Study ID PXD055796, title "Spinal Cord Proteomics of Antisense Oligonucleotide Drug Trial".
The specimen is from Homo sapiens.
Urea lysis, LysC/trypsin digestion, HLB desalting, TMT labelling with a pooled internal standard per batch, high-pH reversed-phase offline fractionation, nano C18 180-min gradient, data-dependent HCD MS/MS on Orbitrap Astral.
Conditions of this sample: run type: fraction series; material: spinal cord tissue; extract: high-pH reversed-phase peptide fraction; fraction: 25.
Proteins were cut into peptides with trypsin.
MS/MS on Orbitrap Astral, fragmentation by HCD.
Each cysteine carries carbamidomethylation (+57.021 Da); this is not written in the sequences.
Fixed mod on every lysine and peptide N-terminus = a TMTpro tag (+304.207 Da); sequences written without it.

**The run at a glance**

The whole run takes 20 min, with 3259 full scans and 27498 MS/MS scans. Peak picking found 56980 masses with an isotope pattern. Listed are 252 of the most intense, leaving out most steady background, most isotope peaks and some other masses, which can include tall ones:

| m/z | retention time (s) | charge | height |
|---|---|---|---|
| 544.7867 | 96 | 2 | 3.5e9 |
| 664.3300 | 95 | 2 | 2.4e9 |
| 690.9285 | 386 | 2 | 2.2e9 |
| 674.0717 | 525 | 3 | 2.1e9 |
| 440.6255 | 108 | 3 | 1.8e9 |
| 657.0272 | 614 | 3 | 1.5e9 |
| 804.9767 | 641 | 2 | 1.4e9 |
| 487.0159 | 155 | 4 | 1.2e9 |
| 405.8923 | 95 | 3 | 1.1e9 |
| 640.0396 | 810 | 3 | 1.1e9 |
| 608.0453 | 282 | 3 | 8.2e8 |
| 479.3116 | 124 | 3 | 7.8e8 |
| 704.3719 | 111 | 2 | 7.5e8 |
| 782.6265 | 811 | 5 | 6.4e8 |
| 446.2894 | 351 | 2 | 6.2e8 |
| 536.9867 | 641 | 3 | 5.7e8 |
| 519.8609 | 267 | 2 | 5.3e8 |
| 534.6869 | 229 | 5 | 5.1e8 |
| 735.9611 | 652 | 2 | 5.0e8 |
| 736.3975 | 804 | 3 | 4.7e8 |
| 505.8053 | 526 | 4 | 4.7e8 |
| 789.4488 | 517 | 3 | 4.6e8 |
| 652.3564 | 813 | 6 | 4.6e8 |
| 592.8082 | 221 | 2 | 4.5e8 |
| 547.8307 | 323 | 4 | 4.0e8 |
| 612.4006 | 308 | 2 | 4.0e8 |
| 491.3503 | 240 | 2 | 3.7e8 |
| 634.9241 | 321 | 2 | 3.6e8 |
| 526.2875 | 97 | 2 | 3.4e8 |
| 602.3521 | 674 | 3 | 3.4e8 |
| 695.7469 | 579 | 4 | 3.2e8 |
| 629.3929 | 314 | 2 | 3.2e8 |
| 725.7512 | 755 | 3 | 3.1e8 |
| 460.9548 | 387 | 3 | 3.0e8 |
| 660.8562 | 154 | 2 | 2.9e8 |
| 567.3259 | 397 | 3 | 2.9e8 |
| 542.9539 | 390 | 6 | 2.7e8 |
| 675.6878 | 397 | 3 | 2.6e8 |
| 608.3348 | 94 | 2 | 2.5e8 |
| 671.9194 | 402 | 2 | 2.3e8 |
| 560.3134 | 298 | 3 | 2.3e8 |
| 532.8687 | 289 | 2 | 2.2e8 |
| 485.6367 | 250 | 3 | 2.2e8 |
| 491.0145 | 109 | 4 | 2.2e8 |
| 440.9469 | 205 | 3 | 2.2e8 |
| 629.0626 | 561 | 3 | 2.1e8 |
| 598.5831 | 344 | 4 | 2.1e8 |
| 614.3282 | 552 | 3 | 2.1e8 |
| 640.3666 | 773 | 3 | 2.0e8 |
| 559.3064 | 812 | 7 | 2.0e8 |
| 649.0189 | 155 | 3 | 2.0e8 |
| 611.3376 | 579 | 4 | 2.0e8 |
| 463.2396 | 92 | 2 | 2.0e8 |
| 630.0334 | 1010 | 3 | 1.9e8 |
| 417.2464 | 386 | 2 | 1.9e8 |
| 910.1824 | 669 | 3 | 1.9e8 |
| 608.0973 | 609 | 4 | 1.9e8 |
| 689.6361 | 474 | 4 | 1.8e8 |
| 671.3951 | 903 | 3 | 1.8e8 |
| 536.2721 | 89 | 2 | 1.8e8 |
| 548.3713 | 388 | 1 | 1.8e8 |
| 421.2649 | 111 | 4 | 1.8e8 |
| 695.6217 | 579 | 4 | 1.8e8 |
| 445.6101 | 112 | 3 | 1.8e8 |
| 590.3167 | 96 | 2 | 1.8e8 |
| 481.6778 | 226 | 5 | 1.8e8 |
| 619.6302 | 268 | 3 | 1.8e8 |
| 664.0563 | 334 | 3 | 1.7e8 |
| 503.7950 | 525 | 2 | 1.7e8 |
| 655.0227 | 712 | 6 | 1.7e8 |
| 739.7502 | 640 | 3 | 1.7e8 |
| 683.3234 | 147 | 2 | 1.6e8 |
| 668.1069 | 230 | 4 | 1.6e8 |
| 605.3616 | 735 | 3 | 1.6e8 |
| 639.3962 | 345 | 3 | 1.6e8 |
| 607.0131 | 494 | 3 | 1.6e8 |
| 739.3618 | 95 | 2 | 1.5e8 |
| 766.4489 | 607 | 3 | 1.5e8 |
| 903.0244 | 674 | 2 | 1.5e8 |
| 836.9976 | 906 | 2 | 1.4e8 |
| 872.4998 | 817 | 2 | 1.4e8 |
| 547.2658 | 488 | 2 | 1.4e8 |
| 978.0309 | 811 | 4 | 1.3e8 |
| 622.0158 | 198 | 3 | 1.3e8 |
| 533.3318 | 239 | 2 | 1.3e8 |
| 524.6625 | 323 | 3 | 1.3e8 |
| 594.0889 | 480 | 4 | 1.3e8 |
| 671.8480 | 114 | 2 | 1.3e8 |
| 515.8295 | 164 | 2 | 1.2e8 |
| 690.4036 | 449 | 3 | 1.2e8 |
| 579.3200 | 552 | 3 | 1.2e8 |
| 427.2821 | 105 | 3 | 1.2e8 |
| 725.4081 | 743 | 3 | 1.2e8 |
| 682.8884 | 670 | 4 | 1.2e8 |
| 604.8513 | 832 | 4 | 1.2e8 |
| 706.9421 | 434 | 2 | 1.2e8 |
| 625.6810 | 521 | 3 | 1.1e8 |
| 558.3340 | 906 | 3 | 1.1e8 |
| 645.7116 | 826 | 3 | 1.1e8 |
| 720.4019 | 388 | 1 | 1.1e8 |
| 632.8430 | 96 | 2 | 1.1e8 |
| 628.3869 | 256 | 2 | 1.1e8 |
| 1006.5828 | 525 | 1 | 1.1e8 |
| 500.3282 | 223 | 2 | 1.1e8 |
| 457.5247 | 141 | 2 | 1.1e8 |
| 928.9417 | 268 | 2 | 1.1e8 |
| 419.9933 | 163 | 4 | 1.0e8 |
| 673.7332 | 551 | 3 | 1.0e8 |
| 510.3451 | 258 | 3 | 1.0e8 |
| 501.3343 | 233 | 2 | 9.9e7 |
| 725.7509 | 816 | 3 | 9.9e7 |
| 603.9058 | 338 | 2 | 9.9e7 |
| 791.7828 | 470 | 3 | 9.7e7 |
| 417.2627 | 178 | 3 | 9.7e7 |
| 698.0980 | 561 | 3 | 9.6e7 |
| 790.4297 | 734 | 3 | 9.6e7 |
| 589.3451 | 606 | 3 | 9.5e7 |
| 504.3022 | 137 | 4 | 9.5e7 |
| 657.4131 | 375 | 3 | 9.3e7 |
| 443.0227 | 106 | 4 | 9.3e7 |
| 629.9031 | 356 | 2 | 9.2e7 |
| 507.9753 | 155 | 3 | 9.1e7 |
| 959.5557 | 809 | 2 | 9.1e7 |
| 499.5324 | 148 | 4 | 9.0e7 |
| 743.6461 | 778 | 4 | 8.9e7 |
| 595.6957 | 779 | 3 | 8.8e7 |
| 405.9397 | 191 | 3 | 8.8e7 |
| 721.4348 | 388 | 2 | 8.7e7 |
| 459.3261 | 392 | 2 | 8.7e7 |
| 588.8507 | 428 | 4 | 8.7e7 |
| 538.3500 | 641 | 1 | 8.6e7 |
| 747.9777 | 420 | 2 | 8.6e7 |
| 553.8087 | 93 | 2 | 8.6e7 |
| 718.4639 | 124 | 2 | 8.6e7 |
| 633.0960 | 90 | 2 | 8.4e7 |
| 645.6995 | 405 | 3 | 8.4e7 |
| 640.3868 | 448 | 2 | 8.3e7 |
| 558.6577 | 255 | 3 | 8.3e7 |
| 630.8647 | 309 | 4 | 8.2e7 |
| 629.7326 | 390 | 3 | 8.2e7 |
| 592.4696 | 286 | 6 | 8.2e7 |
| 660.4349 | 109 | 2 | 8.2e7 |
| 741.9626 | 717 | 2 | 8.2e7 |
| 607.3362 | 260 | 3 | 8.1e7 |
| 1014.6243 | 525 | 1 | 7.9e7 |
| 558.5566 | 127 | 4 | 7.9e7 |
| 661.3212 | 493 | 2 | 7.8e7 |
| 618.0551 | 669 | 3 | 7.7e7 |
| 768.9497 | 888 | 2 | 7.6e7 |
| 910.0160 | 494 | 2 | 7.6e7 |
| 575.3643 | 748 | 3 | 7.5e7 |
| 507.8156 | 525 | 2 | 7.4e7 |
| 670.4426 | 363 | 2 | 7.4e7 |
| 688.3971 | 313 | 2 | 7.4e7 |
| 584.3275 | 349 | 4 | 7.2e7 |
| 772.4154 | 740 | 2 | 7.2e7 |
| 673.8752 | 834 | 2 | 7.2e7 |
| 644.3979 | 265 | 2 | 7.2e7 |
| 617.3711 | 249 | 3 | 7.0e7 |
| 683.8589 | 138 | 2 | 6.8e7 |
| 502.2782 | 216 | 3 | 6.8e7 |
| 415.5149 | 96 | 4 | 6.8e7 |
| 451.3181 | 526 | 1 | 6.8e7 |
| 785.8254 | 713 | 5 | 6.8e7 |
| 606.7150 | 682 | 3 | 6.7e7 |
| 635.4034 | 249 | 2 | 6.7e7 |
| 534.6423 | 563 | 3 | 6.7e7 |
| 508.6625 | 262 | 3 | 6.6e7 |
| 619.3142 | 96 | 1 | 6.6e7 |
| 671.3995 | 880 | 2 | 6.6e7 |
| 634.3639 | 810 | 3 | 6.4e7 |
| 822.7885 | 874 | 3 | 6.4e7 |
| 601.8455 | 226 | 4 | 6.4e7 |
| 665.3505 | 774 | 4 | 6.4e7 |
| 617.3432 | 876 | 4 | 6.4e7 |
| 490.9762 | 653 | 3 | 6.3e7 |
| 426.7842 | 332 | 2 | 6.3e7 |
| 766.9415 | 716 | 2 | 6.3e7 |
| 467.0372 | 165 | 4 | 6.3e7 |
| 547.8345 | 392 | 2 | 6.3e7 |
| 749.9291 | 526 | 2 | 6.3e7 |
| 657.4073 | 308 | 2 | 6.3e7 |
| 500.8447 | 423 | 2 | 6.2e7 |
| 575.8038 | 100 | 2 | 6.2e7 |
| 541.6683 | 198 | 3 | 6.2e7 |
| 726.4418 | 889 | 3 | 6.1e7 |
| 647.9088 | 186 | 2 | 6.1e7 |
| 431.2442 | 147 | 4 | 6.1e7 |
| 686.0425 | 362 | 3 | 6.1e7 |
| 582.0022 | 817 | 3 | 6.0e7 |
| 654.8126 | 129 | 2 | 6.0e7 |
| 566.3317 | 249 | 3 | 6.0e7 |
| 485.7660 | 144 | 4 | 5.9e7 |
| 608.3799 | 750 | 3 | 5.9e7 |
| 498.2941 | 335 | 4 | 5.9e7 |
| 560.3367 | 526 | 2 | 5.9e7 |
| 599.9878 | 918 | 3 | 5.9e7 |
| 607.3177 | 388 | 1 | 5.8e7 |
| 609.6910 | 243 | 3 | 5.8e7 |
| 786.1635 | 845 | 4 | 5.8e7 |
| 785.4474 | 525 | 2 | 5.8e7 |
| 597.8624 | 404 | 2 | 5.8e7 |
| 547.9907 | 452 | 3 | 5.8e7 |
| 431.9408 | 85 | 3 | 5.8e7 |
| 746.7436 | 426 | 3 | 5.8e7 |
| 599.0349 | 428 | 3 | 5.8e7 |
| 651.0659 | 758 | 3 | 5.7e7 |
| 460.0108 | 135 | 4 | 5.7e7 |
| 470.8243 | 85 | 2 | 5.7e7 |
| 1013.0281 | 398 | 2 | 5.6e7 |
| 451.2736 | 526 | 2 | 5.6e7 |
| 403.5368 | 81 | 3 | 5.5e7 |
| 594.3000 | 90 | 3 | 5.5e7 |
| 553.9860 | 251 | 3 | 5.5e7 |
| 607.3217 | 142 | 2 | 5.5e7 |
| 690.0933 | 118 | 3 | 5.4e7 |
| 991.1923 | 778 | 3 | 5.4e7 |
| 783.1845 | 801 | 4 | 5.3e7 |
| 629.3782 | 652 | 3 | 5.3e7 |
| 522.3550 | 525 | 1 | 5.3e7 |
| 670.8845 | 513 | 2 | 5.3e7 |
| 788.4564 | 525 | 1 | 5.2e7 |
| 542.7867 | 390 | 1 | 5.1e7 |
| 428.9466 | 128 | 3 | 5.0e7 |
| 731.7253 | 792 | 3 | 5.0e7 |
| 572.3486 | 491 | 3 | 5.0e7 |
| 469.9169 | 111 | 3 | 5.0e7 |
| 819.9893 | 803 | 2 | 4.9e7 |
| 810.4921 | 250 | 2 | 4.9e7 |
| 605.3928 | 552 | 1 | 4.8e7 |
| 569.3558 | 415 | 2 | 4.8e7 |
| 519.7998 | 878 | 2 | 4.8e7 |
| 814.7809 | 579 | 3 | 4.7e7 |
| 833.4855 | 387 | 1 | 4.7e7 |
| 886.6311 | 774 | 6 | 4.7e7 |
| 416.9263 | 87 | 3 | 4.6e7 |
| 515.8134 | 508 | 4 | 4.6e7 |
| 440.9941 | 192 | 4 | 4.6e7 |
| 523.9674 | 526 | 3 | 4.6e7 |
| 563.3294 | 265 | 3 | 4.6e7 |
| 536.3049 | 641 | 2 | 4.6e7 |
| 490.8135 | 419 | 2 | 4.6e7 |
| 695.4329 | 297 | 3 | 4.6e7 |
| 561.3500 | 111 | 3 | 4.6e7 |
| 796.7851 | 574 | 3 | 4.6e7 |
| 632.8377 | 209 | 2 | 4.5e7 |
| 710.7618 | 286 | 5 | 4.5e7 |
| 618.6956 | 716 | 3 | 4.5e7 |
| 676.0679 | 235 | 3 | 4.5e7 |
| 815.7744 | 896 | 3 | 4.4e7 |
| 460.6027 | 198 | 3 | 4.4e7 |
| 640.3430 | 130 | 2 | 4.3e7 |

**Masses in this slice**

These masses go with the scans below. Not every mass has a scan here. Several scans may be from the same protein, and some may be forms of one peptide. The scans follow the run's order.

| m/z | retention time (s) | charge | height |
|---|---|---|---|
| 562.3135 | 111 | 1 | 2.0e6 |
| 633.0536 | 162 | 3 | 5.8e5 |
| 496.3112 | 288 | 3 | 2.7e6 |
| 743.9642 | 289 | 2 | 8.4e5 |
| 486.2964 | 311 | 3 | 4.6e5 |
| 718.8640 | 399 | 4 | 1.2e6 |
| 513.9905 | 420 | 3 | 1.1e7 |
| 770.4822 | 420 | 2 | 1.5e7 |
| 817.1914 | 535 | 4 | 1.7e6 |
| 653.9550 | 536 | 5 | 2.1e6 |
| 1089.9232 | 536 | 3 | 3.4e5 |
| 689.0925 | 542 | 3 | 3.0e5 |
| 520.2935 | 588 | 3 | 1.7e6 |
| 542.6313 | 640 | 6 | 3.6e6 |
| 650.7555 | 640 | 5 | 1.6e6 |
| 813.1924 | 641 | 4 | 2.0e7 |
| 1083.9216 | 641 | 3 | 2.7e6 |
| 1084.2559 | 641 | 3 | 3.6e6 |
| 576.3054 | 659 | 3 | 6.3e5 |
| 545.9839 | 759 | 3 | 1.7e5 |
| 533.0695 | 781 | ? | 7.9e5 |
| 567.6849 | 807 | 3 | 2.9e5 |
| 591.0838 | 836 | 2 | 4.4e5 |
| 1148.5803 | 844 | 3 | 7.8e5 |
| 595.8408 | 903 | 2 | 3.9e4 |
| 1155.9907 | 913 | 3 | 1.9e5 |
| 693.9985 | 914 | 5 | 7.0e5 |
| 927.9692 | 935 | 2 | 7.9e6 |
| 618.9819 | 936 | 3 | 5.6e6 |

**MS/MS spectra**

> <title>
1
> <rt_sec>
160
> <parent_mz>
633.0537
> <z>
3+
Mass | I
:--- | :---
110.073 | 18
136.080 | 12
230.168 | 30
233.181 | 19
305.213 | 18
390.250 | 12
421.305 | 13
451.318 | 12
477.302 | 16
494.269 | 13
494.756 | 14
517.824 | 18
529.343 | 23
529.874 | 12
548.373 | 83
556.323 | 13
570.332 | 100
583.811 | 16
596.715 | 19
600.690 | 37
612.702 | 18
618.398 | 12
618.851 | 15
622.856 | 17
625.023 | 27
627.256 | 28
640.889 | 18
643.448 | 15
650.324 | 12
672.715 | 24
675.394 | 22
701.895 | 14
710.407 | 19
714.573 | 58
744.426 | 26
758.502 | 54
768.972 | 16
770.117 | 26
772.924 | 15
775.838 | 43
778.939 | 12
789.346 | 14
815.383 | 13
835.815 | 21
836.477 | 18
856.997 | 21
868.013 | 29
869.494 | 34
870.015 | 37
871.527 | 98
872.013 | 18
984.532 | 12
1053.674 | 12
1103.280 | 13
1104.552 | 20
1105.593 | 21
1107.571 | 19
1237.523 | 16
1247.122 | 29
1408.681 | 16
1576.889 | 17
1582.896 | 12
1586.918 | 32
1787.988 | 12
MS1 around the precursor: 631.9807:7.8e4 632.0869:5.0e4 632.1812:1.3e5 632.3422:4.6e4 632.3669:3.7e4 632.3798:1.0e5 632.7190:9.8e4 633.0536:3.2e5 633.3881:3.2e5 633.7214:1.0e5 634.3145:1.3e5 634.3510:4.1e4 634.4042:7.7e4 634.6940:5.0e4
Proposed peptide: GCQGKPLPK
Posterior probability: 98%
Protein: Mast/stem cell growth factor receptor Kit (KIT, P10721)
Explained peaks: 305.21 [intact tag], 451.32 [y1], 494.27 [a2], 548.37 [y2], 570.33 [b5++], 618.85 [b6++], 643.45 [y3-H2O], 650.32 [b3], 675.39 [b7++], 758.50 [y4]

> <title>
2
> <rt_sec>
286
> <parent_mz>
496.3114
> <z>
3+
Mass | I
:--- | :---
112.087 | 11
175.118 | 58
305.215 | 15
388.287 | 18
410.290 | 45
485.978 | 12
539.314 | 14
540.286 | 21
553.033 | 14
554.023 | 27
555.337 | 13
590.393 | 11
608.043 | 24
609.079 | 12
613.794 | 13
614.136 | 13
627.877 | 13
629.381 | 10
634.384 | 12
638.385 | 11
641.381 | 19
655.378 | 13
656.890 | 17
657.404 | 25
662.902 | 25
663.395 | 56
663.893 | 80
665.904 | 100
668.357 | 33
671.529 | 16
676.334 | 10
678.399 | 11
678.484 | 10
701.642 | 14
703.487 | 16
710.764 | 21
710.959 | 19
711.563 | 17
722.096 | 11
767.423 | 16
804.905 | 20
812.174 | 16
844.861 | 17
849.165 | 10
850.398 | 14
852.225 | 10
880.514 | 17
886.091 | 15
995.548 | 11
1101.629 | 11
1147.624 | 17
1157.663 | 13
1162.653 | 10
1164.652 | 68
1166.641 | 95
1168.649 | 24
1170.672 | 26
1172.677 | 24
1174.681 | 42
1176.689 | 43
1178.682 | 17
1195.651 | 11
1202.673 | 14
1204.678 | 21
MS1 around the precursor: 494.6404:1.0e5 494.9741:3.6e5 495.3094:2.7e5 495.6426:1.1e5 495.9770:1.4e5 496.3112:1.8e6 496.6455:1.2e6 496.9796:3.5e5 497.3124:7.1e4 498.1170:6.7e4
Proposed peptide: FSEVLKR
Posterior probability: 90%
Protein: Creatine kinase B-type (CKB, P12277)
Explained peaks: 112.09 [imm(R-NH3)], 175.12 [y1], 305.22 [intact tag], 410.29 [y4++], 539.31 [b2], 590.39 [y2-NH3], 668.36 [b3], 767.42 [b4], 880.51 [b5]

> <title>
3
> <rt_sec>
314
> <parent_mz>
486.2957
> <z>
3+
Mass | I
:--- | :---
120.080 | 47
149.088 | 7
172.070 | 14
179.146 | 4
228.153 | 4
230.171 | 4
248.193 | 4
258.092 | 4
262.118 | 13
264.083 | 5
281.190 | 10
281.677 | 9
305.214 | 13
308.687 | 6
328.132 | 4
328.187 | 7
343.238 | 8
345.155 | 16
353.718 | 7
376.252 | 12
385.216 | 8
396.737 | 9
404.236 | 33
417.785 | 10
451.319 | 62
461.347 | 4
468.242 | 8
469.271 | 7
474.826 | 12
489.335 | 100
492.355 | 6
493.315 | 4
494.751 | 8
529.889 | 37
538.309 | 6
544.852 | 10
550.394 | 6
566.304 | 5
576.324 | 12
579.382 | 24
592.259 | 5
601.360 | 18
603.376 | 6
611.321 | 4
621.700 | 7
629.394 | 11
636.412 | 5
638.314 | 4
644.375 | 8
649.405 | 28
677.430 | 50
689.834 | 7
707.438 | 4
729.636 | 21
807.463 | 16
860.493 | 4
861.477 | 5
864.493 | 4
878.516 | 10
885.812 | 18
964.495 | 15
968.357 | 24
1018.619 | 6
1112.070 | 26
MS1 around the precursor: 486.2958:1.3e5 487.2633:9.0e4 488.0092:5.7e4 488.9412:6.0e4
Proposed peptide: ALFNGAQK
Posterior probability: 99%
Protein: Protein transport protein Sec61 subunit alpha isoform 2 (SEC61A2, Q9H9S3) (or a close relative)
Explained peaks: 120.08 [imm(F)], 281.68 [y2-NH3++], 305.21 [intact tag], 376.25 [b1], 451.32 [y1], 461.35 [a2], 489.34 [b2], 579.38 [y2], 636.41 [b3], 707.44 [y4], 807.46 [b5], 860.49 [b6-H2O], 861.48 [b6-NH3], 878.52 [b6]

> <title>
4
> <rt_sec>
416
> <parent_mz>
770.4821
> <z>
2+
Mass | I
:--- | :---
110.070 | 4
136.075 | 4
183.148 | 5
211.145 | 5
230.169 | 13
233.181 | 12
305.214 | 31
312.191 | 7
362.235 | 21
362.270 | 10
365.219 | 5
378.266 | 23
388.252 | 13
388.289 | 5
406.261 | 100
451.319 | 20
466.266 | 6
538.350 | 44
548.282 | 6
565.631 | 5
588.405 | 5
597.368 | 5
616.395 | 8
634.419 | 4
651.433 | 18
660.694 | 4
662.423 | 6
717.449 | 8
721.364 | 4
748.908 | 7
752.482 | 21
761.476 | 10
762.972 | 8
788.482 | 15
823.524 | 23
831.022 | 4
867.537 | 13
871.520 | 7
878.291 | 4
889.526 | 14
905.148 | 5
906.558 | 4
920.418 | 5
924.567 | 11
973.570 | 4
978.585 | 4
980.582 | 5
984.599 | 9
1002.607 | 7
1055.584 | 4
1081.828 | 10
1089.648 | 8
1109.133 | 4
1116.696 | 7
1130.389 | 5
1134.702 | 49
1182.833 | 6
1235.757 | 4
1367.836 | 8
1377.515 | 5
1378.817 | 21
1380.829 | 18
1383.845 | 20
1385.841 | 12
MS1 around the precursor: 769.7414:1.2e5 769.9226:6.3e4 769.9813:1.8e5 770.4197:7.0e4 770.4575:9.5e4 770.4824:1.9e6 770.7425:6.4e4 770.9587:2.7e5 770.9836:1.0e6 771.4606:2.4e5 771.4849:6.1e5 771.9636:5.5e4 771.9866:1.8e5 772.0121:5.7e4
Proposed peptide: TPLTATLSK
Posterior probability: 99%
Protein: Immunoglobulin heavy constant alpha 1 (IGHA1, P01876)
Explained peaks: 183.15 [internal-PL-CO], 211.15 [internal-PL], 305.21 [intact tag], 312.19 [internal-PLT], 378.27 [a1], 406.26 [b1], 451.32 [y1], 538.35 [y2], 588.41 [a3], 616.40 [b3], 651.43 [y3], 717.45 [b4], 752.48 [y4], 761.48 [precursor-H2O++], 788.48 [b5], 823.52 [y5], 871.52 [b6-H2O], 889.53 [b6], 906.56 [y6-H2O], 924.57 [y6], 984.60 [b7-H2O], 1002.61 [b7], 1089.65 [b8], 1116.70 [y8-H2O], 1134.70 [y8]

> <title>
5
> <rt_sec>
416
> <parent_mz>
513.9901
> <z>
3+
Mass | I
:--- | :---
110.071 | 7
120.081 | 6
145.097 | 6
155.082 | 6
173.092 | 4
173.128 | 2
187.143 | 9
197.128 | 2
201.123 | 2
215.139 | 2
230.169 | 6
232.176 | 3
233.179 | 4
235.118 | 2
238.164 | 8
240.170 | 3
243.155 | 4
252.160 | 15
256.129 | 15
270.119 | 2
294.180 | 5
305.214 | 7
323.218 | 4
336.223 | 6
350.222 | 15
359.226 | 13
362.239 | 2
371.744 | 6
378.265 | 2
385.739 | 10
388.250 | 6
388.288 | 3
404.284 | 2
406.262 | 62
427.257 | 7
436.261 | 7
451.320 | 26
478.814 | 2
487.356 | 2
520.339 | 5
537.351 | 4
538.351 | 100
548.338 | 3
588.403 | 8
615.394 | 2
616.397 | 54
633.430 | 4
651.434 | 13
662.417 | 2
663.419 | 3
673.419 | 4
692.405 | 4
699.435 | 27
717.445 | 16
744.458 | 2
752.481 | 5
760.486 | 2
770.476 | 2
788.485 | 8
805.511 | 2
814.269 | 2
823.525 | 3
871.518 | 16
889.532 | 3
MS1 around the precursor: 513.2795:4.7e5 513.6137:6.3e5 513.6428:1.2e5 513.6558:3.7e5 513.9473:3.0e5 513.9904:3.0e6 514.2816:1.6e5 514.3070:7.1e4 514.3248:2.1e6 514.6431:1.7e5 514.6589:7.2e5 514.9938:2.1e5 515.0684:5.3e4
Same neutral mass as scan 4, at another charge and at about the same time. Recurring here: scan 4's b4, b5, b6, y1, y2, y3, y4 and y5.
Proposed peptide: TPLTATLSK
Posterior probability: 99%
Protein: Immunoglobulin heavy constant alpha 1 (IGHA1, P01876)
Explained peaks: 145.10 [internal-TA-CO], 155.08 [internal-TA-H2O], 173.09 [internal-TA], 173.13 [internal-LS-CO], 187.14 [internal-LT-CO], 197.13 [internal-LT-H2O], 201.12 [internal-LS], 215.14 [internal-LT], 305.21 [intact tag], 378.27 [a1], 406.26 [b1], 451.32 [y1], 520.34 [y2-H2O], 538.35 [y2], 588.40 [a3], 616.40 [b3], 633.43 [y3-H2O], 651.43 [y3], 699.44 [b4-H2O], 717.45 [b4], 752.48 [y4], 760.49 [a5], 770.48 [b5-H2O], 788.49 [b5], 805.51 [y5-H2O], 823.53 [y5], 871.52 [b6-H2O], 889.53 [b6]

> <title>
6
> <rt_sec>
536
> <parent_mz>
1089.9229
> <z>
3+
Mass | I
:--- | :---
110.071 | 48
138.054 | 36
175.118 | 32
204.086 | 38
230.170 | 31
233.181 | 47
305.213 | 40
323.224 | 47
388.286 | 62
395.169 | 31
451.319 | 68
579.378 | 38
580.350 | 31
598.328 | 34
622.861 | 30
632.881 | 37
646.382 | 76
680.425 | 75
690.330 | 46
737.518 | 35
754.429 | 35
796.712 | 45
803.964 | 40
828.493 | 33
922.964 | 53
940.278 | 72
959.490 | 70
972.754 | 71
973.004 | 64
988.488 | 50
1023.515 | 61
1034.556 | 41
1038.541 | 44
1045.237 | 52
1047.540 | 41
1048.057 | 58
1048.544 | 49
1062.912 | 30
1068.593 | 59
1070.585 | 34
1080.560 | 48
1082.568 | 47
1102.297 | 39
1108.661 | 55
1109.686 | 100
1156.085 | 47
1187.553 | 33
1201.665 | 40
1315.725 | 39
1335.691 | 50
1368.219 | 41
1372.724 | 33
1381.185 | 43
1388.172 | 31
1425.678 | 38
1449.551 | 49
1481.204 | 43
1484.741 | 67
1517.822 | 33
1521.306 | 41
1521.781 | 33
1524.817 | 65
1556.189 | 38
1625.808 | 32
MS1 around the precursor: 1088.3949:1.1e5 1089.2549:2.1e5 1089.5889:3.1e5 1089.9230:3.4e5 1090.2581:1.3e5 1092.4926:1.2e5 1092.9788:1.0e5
Proposed peptide: KGDTFSCM[Oxidation]VGHEALPLAFTQK selected as M+2
Posterior probability: 90%
Protein: Immunoglobulin heavy constant alpha 1 (IGHA1, P01876)
Explained peaks: 110.07 [imm(H)], 305.21 [intact tag], 451.32 [y1], 579.38 [y2], 622.86 [b6++], 680.43 [y3], 737.52 [b1], 922.96 [b11++], 1108.66 [y7], 1335.69 [b19-NH3++]

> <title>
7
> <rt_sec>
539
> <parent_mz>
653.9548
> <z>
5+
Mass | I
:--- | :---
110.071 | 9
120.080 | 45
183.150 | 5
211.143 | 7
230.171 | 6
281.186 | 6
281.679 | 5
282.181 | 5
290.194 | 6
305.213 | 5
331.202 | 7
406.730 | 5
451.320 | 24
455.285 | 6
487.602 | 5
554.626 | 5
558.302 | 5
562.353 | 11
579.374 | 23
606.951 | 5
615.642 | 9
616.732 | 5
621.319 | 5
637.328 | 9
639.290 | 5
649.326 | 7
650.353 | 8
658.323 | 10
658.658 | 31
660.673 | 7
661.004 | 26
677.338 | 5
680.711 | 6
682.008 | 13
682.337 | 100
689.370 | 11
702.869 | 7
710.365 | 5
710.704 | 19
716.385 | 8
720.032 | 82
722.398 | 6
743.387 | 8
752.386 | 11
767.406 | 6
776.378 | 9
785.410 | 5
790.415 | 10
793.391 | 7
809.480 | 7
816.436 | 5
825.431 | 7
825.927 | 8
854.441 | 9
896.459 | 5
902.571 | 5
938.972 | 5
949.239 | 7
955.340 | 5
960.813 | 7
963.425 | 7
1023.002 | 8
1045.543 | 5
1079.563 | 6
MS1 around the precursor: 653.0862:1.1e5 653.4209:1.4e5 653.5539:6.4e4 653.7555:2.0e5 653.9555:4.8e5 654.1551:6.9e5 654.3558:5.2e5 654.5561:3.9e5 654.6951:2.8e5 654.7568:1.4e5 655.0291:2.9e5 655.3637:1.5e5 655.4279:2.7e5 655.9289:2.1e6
Proposed peptide: KGDTFSCM[Oxidation]VGHEALPLAFTQK
Posterior probability: 99%
Protein: Immunoglobulin heavy constant alpha 1 (IGHA1, P01876)
Explained peaks: 110.07 [imm(H)], 120.08 [imm(F)], 183.15 [internal-LP-CO], 211.14 [internal-LP], 281.68 [y2-NH3++], 282.18 [internal-ALP], 290.19 [y2++], 305.21 [intact tag], 451.32 [y1], 455.29 [b3++], 562.35 [y2-NH3], 579.37 [y2], 615.64 [b11+++], 650.35 [precursor-H2O^5], 658.66 [b12+++], 682.34 [b13+++], 702.87 [b7++], 720.03 [b14+++], 752.39 [b15+++], 776.38 [b8++], 809.48 [y4-H2O], 825.93 [b9++], 854.44 [b10++], 896.46 [b19+++], 1023.00 [b13++], 1079.56 [b14++]

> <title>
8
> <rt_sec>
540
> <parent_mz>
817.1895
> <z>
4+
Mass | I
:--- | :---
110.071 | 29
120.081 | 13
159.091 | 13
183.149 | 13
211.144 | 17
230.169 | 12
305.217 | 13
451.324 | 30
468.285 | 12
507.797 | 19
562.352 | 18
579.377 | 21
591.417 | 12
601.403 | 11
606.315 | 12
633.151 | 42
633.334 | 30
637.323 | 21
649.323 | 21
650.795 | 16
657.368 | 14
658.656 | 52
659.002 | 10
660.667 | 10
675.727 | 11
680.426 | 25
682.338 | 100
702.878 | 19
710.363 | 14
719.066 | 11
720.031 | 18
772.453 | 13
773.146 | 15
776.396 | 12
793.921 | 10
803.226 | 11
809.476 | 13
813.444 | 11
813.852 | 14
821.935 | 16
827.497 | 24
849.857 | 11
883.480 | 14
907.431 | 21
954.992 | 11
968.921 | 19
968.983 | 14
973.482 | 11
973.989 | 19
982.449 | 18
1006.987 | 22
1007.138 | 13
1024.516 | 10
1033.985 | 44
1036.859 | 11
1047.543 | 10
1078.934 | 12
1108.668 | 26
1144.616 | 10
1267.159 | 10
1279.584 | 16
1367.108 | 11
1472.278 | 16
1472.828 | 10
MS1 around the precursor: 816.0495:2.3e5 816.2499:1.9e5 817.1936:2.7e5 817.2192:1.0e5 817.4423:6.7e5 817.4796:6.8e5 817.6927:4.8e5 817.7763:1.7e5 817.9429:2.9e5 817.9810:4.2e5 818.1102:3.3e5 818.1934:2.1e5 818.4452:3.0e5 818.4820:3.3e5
Same neutral mass as scan 7, in a different charge state and at about the same time. Recurring here: that scan's b7++, b8++, b12+++, b13+++, b14+++, y1 and y2.
Proposed peptide: KGDTFSCM[Oxidation]VGHEALPLAFTQK
Posterior probability: 90%
Protein: Immunoglobulin heavy constant alpha 1 (IGHA1, P01876)
Explained peaks: 110.07 [imm(H)], 120.08 [imm(F)], 305.22 [intact tag], 451.32 [y1], 562.35 [y2-NH3], 579.38 [y2], 658.66 [b12+++], 680.43 [y3], 682.34 [b13+++], 702.88 [b7++], 720.03 [b14+++], 776.40 [b8++], 809.48 [y4-H2O], 827.50 [y4], 1108.67 [y7]

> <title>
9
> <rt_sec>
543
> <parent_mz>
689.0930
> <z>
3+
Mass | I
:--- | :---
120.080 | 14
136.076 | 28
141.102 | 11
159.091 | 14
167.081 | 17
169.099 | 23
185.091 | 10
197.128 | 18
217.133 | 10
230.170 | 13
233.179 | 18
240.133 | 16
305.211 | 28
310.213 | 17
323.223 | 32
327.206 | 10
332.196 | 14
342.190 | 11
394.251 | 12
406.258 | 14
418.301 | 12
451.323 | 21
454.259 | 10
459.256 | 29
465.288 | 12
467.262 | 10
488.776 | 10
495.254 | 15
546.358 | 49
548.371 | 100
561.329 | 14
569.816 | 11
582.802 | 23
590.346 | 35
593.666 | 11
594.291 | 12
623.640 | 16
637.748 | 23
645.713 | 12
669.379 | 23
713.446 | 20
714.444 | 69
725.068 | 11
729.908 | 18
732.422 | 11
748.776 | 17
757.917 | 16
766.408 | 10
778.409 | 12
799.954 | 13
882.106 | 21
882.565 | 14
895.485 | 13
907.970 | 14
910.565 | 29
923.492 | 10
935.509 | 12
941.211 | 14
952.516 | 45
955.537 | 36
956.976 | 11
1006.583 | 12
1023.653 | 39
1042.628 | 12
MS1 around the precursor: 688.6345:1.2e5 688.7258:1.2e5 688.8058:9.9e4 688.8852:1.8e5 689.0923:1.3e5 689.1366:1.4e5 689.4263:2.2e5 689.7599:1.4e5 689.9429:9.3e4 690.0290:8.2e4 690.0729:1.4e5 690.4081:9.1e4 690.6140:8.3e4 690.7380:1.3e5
Proposed peptide: LQPAPVIPSAPAAPK
Posterior probability: 99%
Protein: Disintegrin and metalloproteinase domain-containing protein 17 (ADAM17, P78536)
Explained peaks: 240.13 [internal-APA], 310.21 [y3++], 394.25 [y5++], 418.30 [b1], 451.32 [y1], 495.25 [internal-PSAPAA], 546.36 [b2], 548.37 [y2], 714.44 [b4], 910.57 [b6], 1023.65 [b7], 1042.63 [y8]

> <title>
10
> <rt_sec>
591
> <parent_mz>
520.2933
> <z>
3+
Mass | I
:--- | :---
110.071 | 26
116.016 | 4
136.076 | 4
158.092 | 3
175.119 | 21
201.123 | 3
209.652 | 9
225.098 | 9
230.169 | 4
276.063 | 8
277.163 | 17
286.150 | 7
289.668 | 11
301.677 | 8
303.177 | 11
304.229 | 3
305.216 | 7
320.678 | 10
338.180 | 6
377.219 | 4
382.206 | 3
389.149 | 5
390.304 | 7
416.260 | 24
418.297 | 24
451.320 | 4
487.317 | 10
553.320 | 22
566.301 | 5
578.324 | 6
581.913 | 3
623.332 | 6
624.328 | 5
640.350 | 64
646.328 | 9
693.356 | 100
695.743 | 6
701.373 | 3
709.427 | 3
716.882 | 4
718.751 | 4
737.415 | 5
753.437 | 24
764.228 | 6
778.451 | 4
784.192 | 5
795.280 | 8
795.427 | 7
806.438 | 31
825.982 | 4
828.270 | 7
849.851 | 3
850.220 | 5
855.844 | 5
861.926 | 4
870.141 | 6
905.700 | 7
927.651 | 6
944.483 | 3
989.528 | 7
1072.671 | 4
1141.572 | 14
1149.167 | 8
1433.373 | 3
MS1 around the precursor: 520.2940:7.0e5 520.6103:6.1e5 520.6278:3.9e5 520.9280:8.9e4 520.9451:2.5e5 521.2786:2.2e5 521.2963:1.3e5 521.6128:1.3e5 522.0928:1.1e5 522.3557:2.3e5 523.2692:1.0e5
Proposed peptide: LCDLLSHLQR
Posterior probability: 99%
Protein: Isoform 2 of Caspase recruitment domain-containing protein 19 (CARD19, Q96LW7-2) (or a close relative)
Explained peaks: 110.07 [imm(H)], 158.09 [y1-NH3], 175.12 [y1], 201.12 [internal-LS], 225.10 [internal-SH], 276.06 [internal-CD], 277.16 [y4++], 286.15 [y2-NH3], 303.18 [y2], 320.68 [y5++], 338.18 [internal-LSH], 377.22 [y6++], 389.15 [internal-CDL], 390.30 [a1], 416.26 [y3], 418.30 [b1], 553.32 [y4], 578.32 [b2], 640.35 [y5], 693.36 [b3], 753.44 [y6], 806.44 [b4], 1141.57 [y9]

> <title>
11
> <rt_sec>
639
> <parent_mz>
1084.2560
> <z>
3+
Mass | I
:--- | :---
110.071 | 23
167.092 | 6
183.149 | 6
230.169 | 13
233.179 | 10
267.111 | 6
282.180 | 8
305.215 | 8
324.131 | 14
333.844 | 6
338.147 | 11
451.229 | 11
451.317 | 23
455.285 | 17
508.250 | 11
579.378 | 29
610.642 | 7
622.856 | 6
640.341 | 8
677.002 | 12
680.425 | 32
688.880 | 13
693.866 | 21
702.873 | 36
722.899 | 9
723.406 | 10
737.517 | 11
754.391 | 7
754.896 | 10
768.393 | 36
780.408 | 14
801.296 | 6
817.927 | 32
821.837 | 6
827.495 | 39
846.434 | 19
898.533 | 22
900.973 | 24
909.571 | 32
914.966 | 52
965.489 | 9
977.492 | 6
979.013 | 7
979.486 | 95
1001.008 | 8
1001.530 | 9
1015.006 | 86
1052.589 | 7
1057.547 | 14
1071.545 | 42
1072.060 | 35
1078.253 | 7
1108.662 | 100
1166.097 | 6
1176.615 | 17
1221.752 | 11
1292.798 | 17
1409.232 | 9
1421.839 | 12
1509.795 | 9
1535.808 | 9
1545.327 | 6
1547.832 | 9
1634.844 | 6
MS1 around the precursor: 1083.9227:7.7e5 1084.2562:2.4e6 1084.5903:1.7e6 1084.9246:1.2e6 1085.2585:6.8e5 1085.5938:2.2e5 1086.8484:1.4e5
Proposed peptide: KGDTFSCMVGHEALPLAFTQK selected as M+1
Posterior probability: 99%
Protein: Immunoglobulin heavy constant alpha 1 (IGHA1, P01876)
Explained peaks: 110.07 [imm(H)], 282.18 [internal-ALP], 305.22 [intact tag], 324.13 [internal-GHE], 338.15 [internal-HEA], 451.23 [internal-HEAL], 451.32 [y1], 455.29 [b3++], 579.38 [y2], 622.86 [b6++], 680.43 [y3], 693.87 [b7-H2O++], 702.87 [b7++], 737.52 [b1], 768.39 [b8++], 817.93 [b9++], 827.50 [y4], 846.43 [b10++], 898.53 [y5], 909.57 [b3], 914.97 [b11++], 979.49 [b12++], 1015.01 [b13++], 1071.55 [b14++], 1078.25 [precursor-NH3+++], 1108.66 [y7], 1176.62 [b16++], 1221.75 [y8], 1292.80 [y9], 1421.84 [y10], 1634.84 [b9]

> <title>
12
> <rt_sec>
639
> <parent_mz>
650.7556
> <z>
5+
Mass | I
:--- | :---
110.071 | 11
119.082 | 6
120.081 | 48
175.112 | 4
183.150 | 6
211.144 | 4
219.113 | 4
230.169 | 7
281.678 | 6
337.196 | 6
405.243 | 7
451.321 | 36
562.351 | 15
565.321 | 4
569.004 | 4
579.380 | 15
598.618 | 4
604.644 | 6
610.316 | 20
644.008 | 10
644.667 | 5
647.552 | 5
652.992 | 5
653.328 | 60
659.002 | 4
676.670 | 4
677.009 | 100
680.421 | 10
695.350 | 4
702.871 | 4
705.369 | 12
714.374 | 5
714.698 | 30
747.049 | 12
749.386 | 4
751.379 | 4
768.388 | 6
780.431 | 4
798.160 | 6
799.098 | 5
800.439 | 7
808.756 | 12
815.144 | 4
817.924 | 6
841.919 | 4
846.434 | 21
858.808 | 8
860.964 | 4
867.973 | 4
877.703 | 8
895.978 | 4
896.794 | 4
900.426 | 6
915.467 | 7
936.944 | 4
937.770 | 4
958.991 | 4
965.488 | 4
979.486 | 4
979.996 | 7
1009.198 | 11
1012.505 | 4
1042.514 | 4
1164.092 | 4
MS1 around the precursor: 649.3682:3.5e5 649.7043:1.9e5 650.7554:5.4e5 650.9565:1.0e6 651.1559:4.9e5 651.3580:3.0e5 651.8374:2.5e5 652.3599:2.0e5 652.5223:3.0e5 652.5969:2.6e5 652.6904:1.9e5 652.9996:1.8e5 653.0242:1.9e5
Against scan 8, the neutral mass is about 15.99 Da lighter. The peaks in common include that scan's b7++, y1, y2 and y3. Moved by the same mass, divided by the ion's charge: that scan's b8++ to 768.39, b12+++ to 653.33, b13+++ to 677.01, b14+++ to 714.70.
Proposed peptide: KGDTFSCMVGHEALPLAFTQK
Posterior probability: 99%
Protein: Immunoglobulin heavy constant alpha 1 (IGHA1, P01876)
Explained peaks: 110.07 [imm(H)], 120.08 [imm(F)], 183.15 [internal-LP-CO], 211.14 [internal-LP], 219.11 [internal-AF], 281.68 [y2-NH3++], 405.24 [y4-H2O++], 451.32 [y1], 562.35 [y2-NH3], 579.38 [y2], 610.32 [b11+++], 653.33 [b12+++], 677.01 [b13+++], 680.42 [y3], 702.87 [b7++], 714.70 [b14+++], 747.05 [b15+++], 768.39 [b8++], 817.92 [b9++], 846.43 [b10++], 979.49 [b12++], 980.00 [b12++ M+1]

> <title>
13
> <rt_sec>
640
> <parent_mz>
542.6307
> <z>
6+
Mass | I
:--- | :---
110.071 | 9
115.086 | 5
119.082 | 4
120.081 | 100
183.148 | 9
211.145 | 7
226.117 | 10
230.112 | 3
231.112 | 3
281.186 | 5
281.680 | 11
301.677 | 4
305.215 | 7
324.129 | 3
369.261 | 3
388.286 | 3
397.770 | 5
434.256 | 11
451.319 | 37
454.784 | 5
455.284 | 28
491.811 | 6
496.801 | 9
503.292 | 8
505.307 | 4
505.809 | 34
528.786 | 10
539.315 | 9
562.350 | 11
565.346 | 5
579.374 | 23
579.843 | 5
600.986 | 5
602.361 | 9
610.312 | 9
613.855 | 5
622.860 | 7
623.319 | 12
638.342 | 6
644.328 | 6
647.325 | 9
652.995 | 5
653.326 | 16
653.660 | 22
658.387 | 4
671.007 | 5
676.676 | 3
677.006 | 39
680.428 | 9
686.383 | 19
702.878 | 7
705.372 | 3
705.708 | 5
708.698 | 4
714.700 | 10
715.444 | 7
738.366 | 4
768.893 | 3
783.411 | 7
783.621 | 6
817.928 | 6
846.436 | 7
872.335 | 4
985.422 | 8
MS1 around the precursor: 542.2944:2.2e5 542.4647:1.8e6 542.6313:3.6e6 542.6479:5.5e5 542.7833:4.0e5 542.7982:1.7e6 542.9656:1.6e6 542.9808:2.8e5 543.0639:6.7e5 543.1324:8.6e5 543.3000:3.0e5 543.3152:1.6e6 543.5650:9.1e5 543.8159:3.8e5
Proposed peptide: KGDTFSCMVGHEALPLAFTQK selected as M+1
Posterior probability: 99%
Protein: Immunoglobulin heavy constant alpha 1 (IGHA1, P01876)
Explained peaks: 110.07 [imm(H)], 120.08 [imm(F)], 183.15 [internal-LP-CO], 211.15 [internal-LP], 230.11 [internal-TQ], 281.68 [y2-NH3++], 305.22 [intact tag], 324.13 [internal-GHE], 369.26 [b1++], 397.77 [b2++], 451.32 [y1], 455.28 [b3++], 496.80 [b4-H2O++], 505.81 [b4++], 539.32 [y12+++], 562.35 [y2-NH3], 579.37 [y2], 610.31 [b11+++], 613.86 [b6-H2O++], 622.86 [b6++], 653.33 [b12+++], 653.66 [b12+++ M+1], 677.01 [b13+++], 680.43 [y3], 702.88 [b7++], 714.70 [b14+++], 817.93 [b9++], 846.44 [b10++]

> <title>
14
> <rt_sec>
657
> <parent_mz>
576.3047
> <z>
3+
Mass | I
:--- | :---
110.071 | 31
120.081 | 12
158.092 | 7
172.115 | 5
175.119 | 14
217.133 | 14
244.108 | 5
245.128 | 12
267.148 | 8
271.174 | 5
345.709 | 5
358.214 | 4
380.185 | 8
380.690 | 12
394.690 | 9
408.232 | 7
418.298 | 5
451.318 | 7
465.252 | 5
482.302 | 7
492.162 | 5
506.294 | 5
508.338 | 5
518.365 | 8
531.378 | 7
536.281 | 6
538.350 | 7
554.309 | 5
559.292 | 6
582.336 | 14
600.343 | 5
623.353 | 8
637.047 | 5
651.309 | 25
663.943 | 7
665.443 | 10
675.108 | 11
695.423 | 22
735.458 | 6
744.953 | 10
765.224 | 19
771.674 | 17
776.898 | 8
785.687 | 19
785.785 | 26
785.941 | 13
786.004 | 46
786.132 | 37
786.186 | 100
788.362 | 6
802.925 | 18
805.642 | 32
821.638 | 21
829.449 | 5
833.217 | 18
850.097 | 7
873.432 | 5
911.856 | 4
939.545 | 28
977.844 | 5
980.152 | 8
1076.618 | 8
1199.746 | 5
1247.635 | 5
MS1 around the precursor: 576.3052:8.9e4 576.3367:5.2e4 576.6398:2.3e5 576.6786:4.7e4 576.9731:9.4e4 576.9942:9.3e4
Proposed peptide: CADHPFLFFIR
Posterior probability: 99%
Protein: Serpin B8 (SERPINB8, P50452) (or a close relative)
Explained peaks: 110.07 [imm(H)], 120.08 [imm(F)], 158.09 [y1-NH3], 175.12 [y1], 271.17 [y2-NH3], 358.21 [internal-PFL], 394.69 [b4++], 465.25 [b1], 536.28 [b2], 582.34 [y4], 651.31 [b3], 695.42 [y5], 776.90 [b10++], 788.36 [b4], 939.55 [y7], 1076.62 [y8]

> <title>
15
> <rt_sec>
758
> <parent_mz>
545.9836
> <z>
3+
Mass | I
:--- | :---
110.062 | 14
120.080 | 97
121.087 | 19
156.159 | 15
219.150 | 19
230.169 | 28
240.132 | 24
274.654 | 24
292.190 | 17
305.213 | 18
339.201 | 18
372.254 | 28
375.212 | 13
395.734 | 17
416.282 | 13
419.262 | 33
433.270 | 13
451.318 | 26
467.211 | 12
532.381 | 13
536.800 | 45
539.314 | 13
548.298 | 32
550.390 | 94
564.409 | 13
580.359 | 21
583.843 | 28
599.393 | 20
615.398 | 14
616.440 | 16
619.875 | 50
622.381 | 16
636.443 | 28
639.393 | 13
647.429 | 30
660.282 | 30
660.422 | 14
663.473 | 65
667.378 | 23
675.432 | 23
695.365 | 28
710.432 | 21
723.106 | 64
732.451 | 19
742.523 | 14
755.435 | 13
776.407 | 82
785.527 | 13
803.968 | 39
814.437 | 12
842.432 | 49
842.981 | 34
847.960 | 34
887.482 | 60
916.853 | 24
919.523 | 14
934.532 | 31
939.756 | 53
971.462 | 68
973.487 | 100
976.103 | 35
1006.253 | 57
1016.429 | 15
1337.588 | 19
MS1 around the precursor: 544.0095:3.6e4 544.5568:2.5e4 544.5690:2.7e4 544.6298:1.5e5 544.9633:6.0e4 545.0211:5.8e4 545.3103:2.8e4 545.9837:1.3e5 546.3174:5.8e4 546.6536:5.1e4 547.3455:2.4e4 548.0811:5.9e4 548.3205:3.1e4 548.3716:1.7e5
Proposed peptide: NEFFMLVK
Posterior probability: 99%
Protein: Putative rhophilin-2-like protein RHPN2P1 (RHPN2P1, A8MT19) (or a close relative)
Explained peaks: 120.08 [imm(F)], 305.21 [intact tag], 419.26 [b1], 451.32 [y1], 532.38 [y2-H2O], 548.30 [b2], 550.39 [y2], 663.47 [y3], 667.38 [a3], 695.37 [b3], 814.44 [a4], 842.43 [b4], 973.49 [b5]

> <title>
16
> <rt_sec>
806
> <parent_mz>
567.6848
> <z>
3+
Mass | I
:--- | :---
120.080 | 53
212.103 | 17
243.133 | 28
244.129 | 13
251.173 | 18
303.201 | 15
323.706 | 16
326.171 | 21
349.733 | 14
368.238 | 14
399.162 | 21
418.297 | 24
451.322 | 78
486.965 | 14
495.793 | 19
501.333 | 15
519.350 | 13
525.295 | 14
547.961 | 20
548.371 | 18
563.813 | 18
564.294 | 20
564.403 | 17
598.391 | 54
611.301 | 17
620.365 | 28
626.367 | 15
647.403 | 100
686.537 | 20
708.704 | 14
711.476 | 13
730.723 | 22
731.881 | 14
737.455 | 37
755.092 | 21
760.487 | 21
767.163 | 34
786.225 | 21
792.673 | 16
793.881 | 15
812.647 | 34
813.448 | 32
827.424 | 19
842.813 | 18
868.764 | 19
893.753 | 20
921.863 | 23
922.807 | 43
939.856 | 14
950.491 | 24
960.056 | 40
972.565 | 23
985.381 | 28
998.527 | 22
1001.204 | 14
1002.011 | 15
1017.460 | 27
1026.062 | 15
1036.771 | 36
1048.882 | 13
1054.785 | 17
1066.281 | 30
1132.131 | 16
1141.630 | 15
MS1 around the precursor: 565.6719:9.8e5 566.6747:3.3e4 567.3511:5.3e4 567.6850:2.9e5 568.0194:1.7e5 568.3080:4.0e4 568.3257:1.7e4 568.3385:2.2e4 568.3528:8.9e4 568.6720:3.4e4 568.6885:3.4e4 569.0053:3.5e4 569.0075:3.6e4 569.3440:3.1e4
Proposed peptide: LTQIETLFK
Posterior probability: 99%
Protein: Creatine kinase B-type (CKB, P12277)
Explained peaks: 120.08 [imm(F)], 418.30 [b1], 451.32 [y1], 501.33 [b2-H2O], 519.35 [b2], 598.39 [y2], 647.40 [b3], 711.48 [y3], 760.49 [b4], 972.57 [b6-H2O]

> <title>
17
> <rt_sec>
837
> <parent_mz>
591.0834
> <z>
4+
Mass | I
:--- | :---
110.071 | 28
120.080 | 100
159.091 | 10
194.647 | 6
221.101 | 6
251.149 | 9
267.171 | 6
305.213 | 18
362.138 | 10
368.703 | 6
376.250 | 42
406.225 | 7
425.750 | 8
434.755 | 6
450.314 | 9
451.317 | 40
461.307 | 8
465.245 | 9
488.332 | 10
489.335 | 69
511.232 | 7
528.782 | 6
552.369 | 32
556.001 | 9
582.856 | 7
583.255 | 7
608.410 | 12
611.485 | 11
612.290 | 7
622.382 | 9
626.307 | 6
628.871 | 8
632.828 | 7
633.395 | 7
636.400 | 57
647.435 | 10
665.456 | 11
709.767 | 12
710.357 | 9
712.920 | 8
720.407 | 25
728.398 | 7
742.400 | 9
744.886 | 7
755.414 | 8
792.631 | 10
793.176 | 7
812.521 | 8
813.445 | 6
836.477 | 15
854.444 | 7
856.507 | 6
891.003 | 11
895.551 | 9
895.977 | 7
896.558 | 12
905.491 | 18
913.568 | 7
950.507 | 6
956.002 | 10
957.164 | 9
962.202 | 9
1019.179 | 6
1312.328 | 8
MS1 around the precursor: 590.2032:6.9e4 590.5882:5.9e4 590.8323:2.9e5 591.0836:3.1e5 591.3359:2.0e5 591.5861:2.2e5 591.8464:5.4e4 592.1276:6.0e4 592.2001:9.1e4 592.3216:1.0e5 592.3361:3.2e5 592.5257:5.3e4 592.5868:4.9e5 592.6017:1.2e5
Proposed peptide: ALFAETMELHTFLTK selected as M+1
Posterior probability: 99%
Protein: Protein spire homolog 1 (SPIRE1, Q08AE8)
Explained peaks: 110.07 [imm(H)], 120.08 [imm(F)], 251.15 [internal-LH], 305.21 [intact tag], 362.14 [internal-ETM], 376.25 [b1], 451.32 [y1], 489.34 [b2], 511.23 [internal-MELH], 552.37 [y2], 608.41 [a3], 636.40 [b3], 647.44 [y3-H2O], 665.46 [y3], 812.52 [y4], 836.48 [b5], 854.44 [y12-NH3++], 895.55 [y5-H2O], 895.98 [b13-H2O++], 896.56 [y5-NH3], 913.57 [y5]

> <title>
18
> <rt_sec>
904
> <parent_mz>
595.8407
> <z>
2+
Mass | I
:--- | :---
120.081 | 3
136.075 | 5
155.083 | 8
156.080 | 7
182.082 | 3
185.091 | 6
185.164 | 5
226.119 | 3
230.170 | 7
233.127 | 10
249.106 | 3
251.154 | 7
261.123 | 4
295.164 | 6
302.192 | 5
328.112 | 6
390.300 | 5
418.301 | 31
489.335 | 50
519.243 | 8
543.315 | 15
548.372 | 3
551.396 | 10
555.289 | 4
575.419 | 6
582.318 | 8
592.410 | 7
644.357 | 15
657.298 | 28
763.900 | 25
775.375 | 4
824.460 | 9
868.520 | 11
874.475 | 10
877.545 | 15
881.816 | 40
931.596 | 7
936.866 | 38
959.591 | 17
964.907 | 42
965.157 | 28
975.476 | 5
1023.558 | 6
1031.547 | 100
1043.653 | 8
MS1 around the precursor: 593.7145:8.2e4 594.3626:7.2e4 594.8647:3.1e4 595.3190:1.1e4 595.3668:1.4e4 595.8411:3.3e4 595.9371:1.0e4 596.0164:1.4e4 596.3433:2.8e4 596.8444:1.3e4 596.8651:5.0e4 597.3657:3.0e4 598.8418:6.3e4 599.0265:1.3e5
Proposed peptide: no reliable match

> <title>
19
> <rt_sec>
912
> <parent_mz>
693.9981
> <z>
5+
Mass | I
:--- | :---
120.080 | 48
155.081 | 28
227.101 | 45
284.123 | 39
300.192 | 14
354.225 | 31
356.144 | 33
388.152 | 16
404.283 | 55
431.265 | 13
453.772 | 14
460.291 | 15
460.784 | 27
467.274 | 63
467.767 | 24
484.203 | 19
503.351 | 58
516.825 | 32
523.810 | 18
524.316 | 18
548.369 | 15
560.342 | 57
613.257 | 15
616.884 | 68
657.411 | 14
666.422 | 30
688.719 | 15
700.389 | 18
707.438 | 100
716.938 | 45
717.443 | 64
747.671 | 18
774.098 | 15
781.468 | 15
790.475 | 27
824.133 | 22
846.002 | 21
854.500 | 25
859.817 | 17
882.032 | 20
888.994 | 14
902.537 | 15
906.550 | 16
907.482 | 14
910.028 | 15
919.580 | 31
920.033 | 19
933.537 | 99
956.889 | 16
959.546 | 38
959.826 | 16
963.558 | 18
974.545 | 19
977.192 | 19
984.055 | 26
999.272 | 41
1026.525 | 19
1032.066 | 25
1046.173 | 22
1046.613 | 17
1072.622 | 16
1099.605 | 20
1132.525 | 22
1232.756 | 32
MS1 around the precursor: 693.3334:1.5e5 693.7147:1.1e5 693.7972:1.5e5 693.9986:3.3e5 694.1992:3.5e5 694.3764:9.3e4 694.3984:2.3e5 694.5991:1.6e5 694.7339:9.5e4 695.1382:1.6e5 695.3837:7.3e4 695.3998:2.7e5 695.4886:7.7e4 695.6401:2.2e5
Proposed peptide: VVFGPELVSLGPEEQFTVLSLSAGRPK selected as M+1
Posterior probability: 99%
Protein: Major vault protein (MVP, Q14764)
Explained peaks: 120.08 [imm(F)], 155.08 [internal-GP], 227.10 [internal-PE], 284.12 [internal-GPE], 300.19 [internal-LVS], 356.14 [internal-PEE], 404.28 [b1], 460.29 [y6++], 484.20 [internal-PEEQ], 503.35 [b2], 516.83 [y7++], 548.37 [y2], 560.34 [y8++], 616.88 [y9++], 657.41 [y10-H2O++], 666.42 [y10++], 707.44 [b4], 716.94 [y11++], 717.44 [y11++ M+1], 774.10 [y19+++], 781.47 [y12-H2O++], 790.48 [y12++], 846.00 [y13-NH3++], 854.50 [y13++], 902.54 [y6-NH3], 910.03 [y14-H2O++], 919.58 [y6], 933.54 [b6], 974.55 [y15-H2O++], 1032.07 [y16++], 1046.61 [b7], 1232.76 [y9]

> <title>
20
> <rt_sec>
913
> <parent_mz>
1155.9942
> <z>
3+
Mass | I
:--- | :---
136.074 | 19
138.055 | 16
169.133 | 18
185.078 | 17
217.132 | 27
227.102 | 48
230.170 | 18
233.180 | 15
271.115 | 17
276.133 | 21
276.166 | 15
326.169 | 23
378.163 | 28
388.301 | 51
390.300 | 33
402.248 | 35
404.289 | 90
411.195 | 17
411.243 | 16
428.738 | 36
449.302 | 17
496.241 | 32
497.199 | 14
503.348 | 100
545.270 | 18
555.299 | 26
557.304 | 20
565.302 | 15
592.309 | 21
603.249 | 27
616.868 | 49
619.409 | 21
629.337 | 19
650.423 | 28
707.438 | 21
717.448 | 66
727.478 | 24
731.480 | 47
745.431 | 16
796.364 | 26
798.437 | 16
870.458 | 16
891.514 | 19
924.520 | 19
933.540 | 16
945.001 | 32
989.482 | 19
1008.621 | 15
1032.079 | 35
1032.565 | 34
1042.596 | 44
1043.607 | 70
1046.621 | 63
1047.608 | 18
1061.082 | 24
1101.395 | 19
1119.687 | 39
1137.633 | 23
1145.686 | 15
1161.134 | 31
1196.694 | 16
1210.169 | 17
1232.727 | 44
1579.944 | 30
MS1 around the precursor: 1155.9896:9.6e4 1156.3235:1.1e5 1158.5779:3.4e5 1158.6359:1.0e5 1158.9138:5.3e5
Proposed peptide: VVFGPELVSLGPEEQFTVLSLSAGRPK selected as M+1
Posterior probability: 85%
Runners-up: other (15%)
Protein: Major vault protein (MVP, Q14764)
Explained peaks: 404.29 [b1], 503.35 [b2], 650.42 [b3], 707.44 [b4], 933.54 [b6], 1032.08 [y16++], 1046.62 [b7], 1119.69 [y8], 1145.69 [b8], 1210.17 [y20++], 1232.73 [b9], 1579.94 [y12]

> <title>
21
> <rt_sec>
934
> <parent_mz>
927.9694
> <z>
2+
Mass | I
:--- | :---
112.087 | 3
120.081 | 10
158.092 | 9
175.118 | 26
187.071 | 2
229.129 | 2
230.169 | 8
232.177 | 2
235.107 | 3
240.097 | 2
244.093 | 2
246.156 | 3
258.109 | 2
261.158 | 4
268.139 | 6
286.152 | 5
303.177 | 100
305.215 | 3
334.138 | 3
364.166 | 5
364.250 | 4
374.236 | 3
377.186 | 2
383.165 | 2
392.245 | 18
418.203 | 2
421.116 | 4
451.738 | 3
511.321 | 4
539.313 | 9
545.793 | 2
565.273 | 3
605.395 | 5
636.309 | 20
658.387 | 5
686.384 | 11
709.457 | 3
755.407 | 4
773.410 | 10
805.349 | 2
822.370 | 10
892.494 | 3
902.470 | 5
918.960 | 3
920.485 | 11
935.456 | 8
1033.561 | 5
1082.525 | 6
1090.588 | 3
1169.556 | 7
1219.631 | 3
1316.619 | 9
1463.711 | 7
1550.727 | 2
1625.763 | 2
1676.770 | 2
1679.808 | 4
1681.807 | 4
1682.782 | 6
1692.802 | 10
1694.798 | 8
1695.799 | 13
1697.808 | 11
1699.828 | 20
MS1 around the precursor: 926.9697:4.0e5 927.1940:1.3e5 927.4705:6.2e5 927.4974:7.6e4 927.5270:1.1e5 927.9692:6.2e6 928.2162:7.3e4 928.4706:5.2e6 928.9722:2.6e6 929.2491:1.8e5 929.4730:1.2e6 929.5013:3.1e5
Proposed peptide: SFFSFLGEAFDGAR
Posterior probability: 99%
Protein: Serum amyloid A-1 protein (SAA1, P0DJI8) (or a close relative)
Explained peaks: 112.09 [imm(R-NH3)], 120.08 [imm(F)], 158.09 [y1-NH3], 175.12 [y1], 187.07 [internal-GE], 229.13 [y2-NH3], 235.11 [internal-FS], 240.10 [internal-GEA-H2O], 244.09 [internal-DGA], 246.16 [y2], 258.11 [internal-GEA], 261.16 [internal-FL], 286.15 [y3-NH3], 303.18 [y3], 305.22 [intact tag], 334.14 [internal-AFD], 364.25 [a1], 392.25 [b1], 418.20 [y4], 511.32 [a2], 539.31 [b2], 565.27 [y5], 636.31 [y6], 658.39 [a3], 686.38 [b3], 755.41 [b4-H2O], 773.41 [b4], 805.35 [y8-NH3], 822.37 [y8], 902.47 [b5-H2O], 918.96 [precursor-H2O++], 920.49 [b5], 935.46 [y9], 1033.56 [b6], 1082.53 [y10], 1090.59 [b7], 1169.56 [y11], 1219.63 [b8], 1316.62 [y12], 1463.71 [y13]

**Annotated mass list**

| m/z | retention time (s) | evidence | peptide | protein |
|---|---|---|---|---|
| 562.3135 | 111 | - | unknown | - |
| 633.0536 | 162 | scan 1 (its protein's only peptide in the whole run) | GCQGKPLPK | KIT (rests on one peptide) |
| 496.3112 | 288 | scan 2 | FSEVLKR | CKB |
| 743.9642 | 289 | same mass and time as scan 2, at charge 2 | FSEVLKR | CKB |
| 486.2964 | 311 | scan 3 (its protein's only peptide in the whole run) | ALFNGAQK | SEC61A2 (or a close relative) (rests on one peptide) |
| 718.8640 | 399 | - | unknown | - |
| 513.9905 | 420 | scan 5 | TPLTATLSK | IGHA1 |
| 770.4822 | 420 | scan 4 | TPLTATLSK | IGHA1 |
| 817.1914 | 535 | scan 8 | KGDTFSCM[Oxidation]VGHEALPLAFTQK | IGHA1 |
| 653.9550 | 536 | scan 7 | KGDTFSCM[Oxidation]VGHEALPLAFTQK | IGHA1 |
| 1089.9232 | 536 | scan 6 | KGDTFSCM[Oxidation]VGHEALPLAFTQK selected as M+2 | IGHA1 |
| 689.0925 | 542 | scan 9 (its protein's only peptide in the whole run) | LQPAPVIPSAPAAPK | ADAM17 (rests on one peptide) |
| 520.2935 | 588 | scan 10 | LCDLLSHLQR | CARD19 (or a close relative) |
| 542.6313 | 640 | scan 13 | KGDTFSCMVGHEALPLAFTQK selected as M+1 | IGHA1 |
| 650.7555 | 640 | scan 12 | KGDTFSCMVGHEALPLAFTQK | IGHA1 |
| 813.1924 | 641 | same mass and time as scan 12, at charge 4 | KGDTFSCMVGHEALPLAFTQK | IGHA1 |
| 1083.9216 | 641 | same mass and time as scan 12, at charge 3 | KGDTFSCMVGHEALPLAFTQK | IGHA1 |
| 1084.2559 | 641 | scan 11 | KGDTFSCMVGHEALPLAFTQK selected as M+1 | IGHA1 |
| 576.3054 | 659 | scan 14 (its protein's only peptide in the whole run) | CADHPFLFFIR | SERPINB8 (or a close relative) (rests on one peptide) |
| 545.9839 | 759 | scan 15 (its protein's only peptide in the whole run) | NEFFMLVK | RHPN2P1 (or a close relative) (rests on one peptide) |
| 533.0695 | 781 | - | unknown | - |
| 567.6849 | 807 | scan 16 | LTQIETLFK | CKB |
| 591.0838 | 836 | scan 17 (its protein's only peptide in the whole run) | ALFAETMELHTFLTK selected as M+1 | SPIRE1 (rests on one peptide) |
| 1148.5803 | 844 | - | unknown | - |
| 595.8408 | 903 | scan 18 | unknown | - |
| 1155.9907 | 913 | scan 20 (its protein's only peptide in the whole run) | VVFGPELVSLGPEEQFTVLSLSAGRPK selected as M+1 | MVP (rests on one peptide) |
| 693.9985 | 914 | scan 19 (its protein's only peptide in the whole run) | VVFGPELVSLGPEEQFTVLSLSAGRPK selected as M+1 | MVP (rests on one peptide) |
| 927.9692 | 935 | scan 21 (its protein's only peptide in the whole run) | SFFSFLGEAFDGAR | SAA1 (or a close relative) (rests on one peptide) |
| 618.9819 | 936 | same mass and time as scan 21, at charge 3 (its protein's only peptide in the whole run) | SFFSFLGEAFDGAR | SAA1 (or a close relative) (rests on one peptide) |

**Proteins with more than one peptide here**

- Scans 2 and 16: 2 peptides of Creatine kinase B-type (CKB, P12277). These scans cover residues 257-265 and 308-314 of its 381 residues.
- Scans 4, 5, 6, 7, 8, 11, 12 and 13: 2 peptides of Immunoglobulin heavy constant alpha 1 (IGHA1, P01876). These scans cover residues 213-221 and 307-327 of its 398 residues.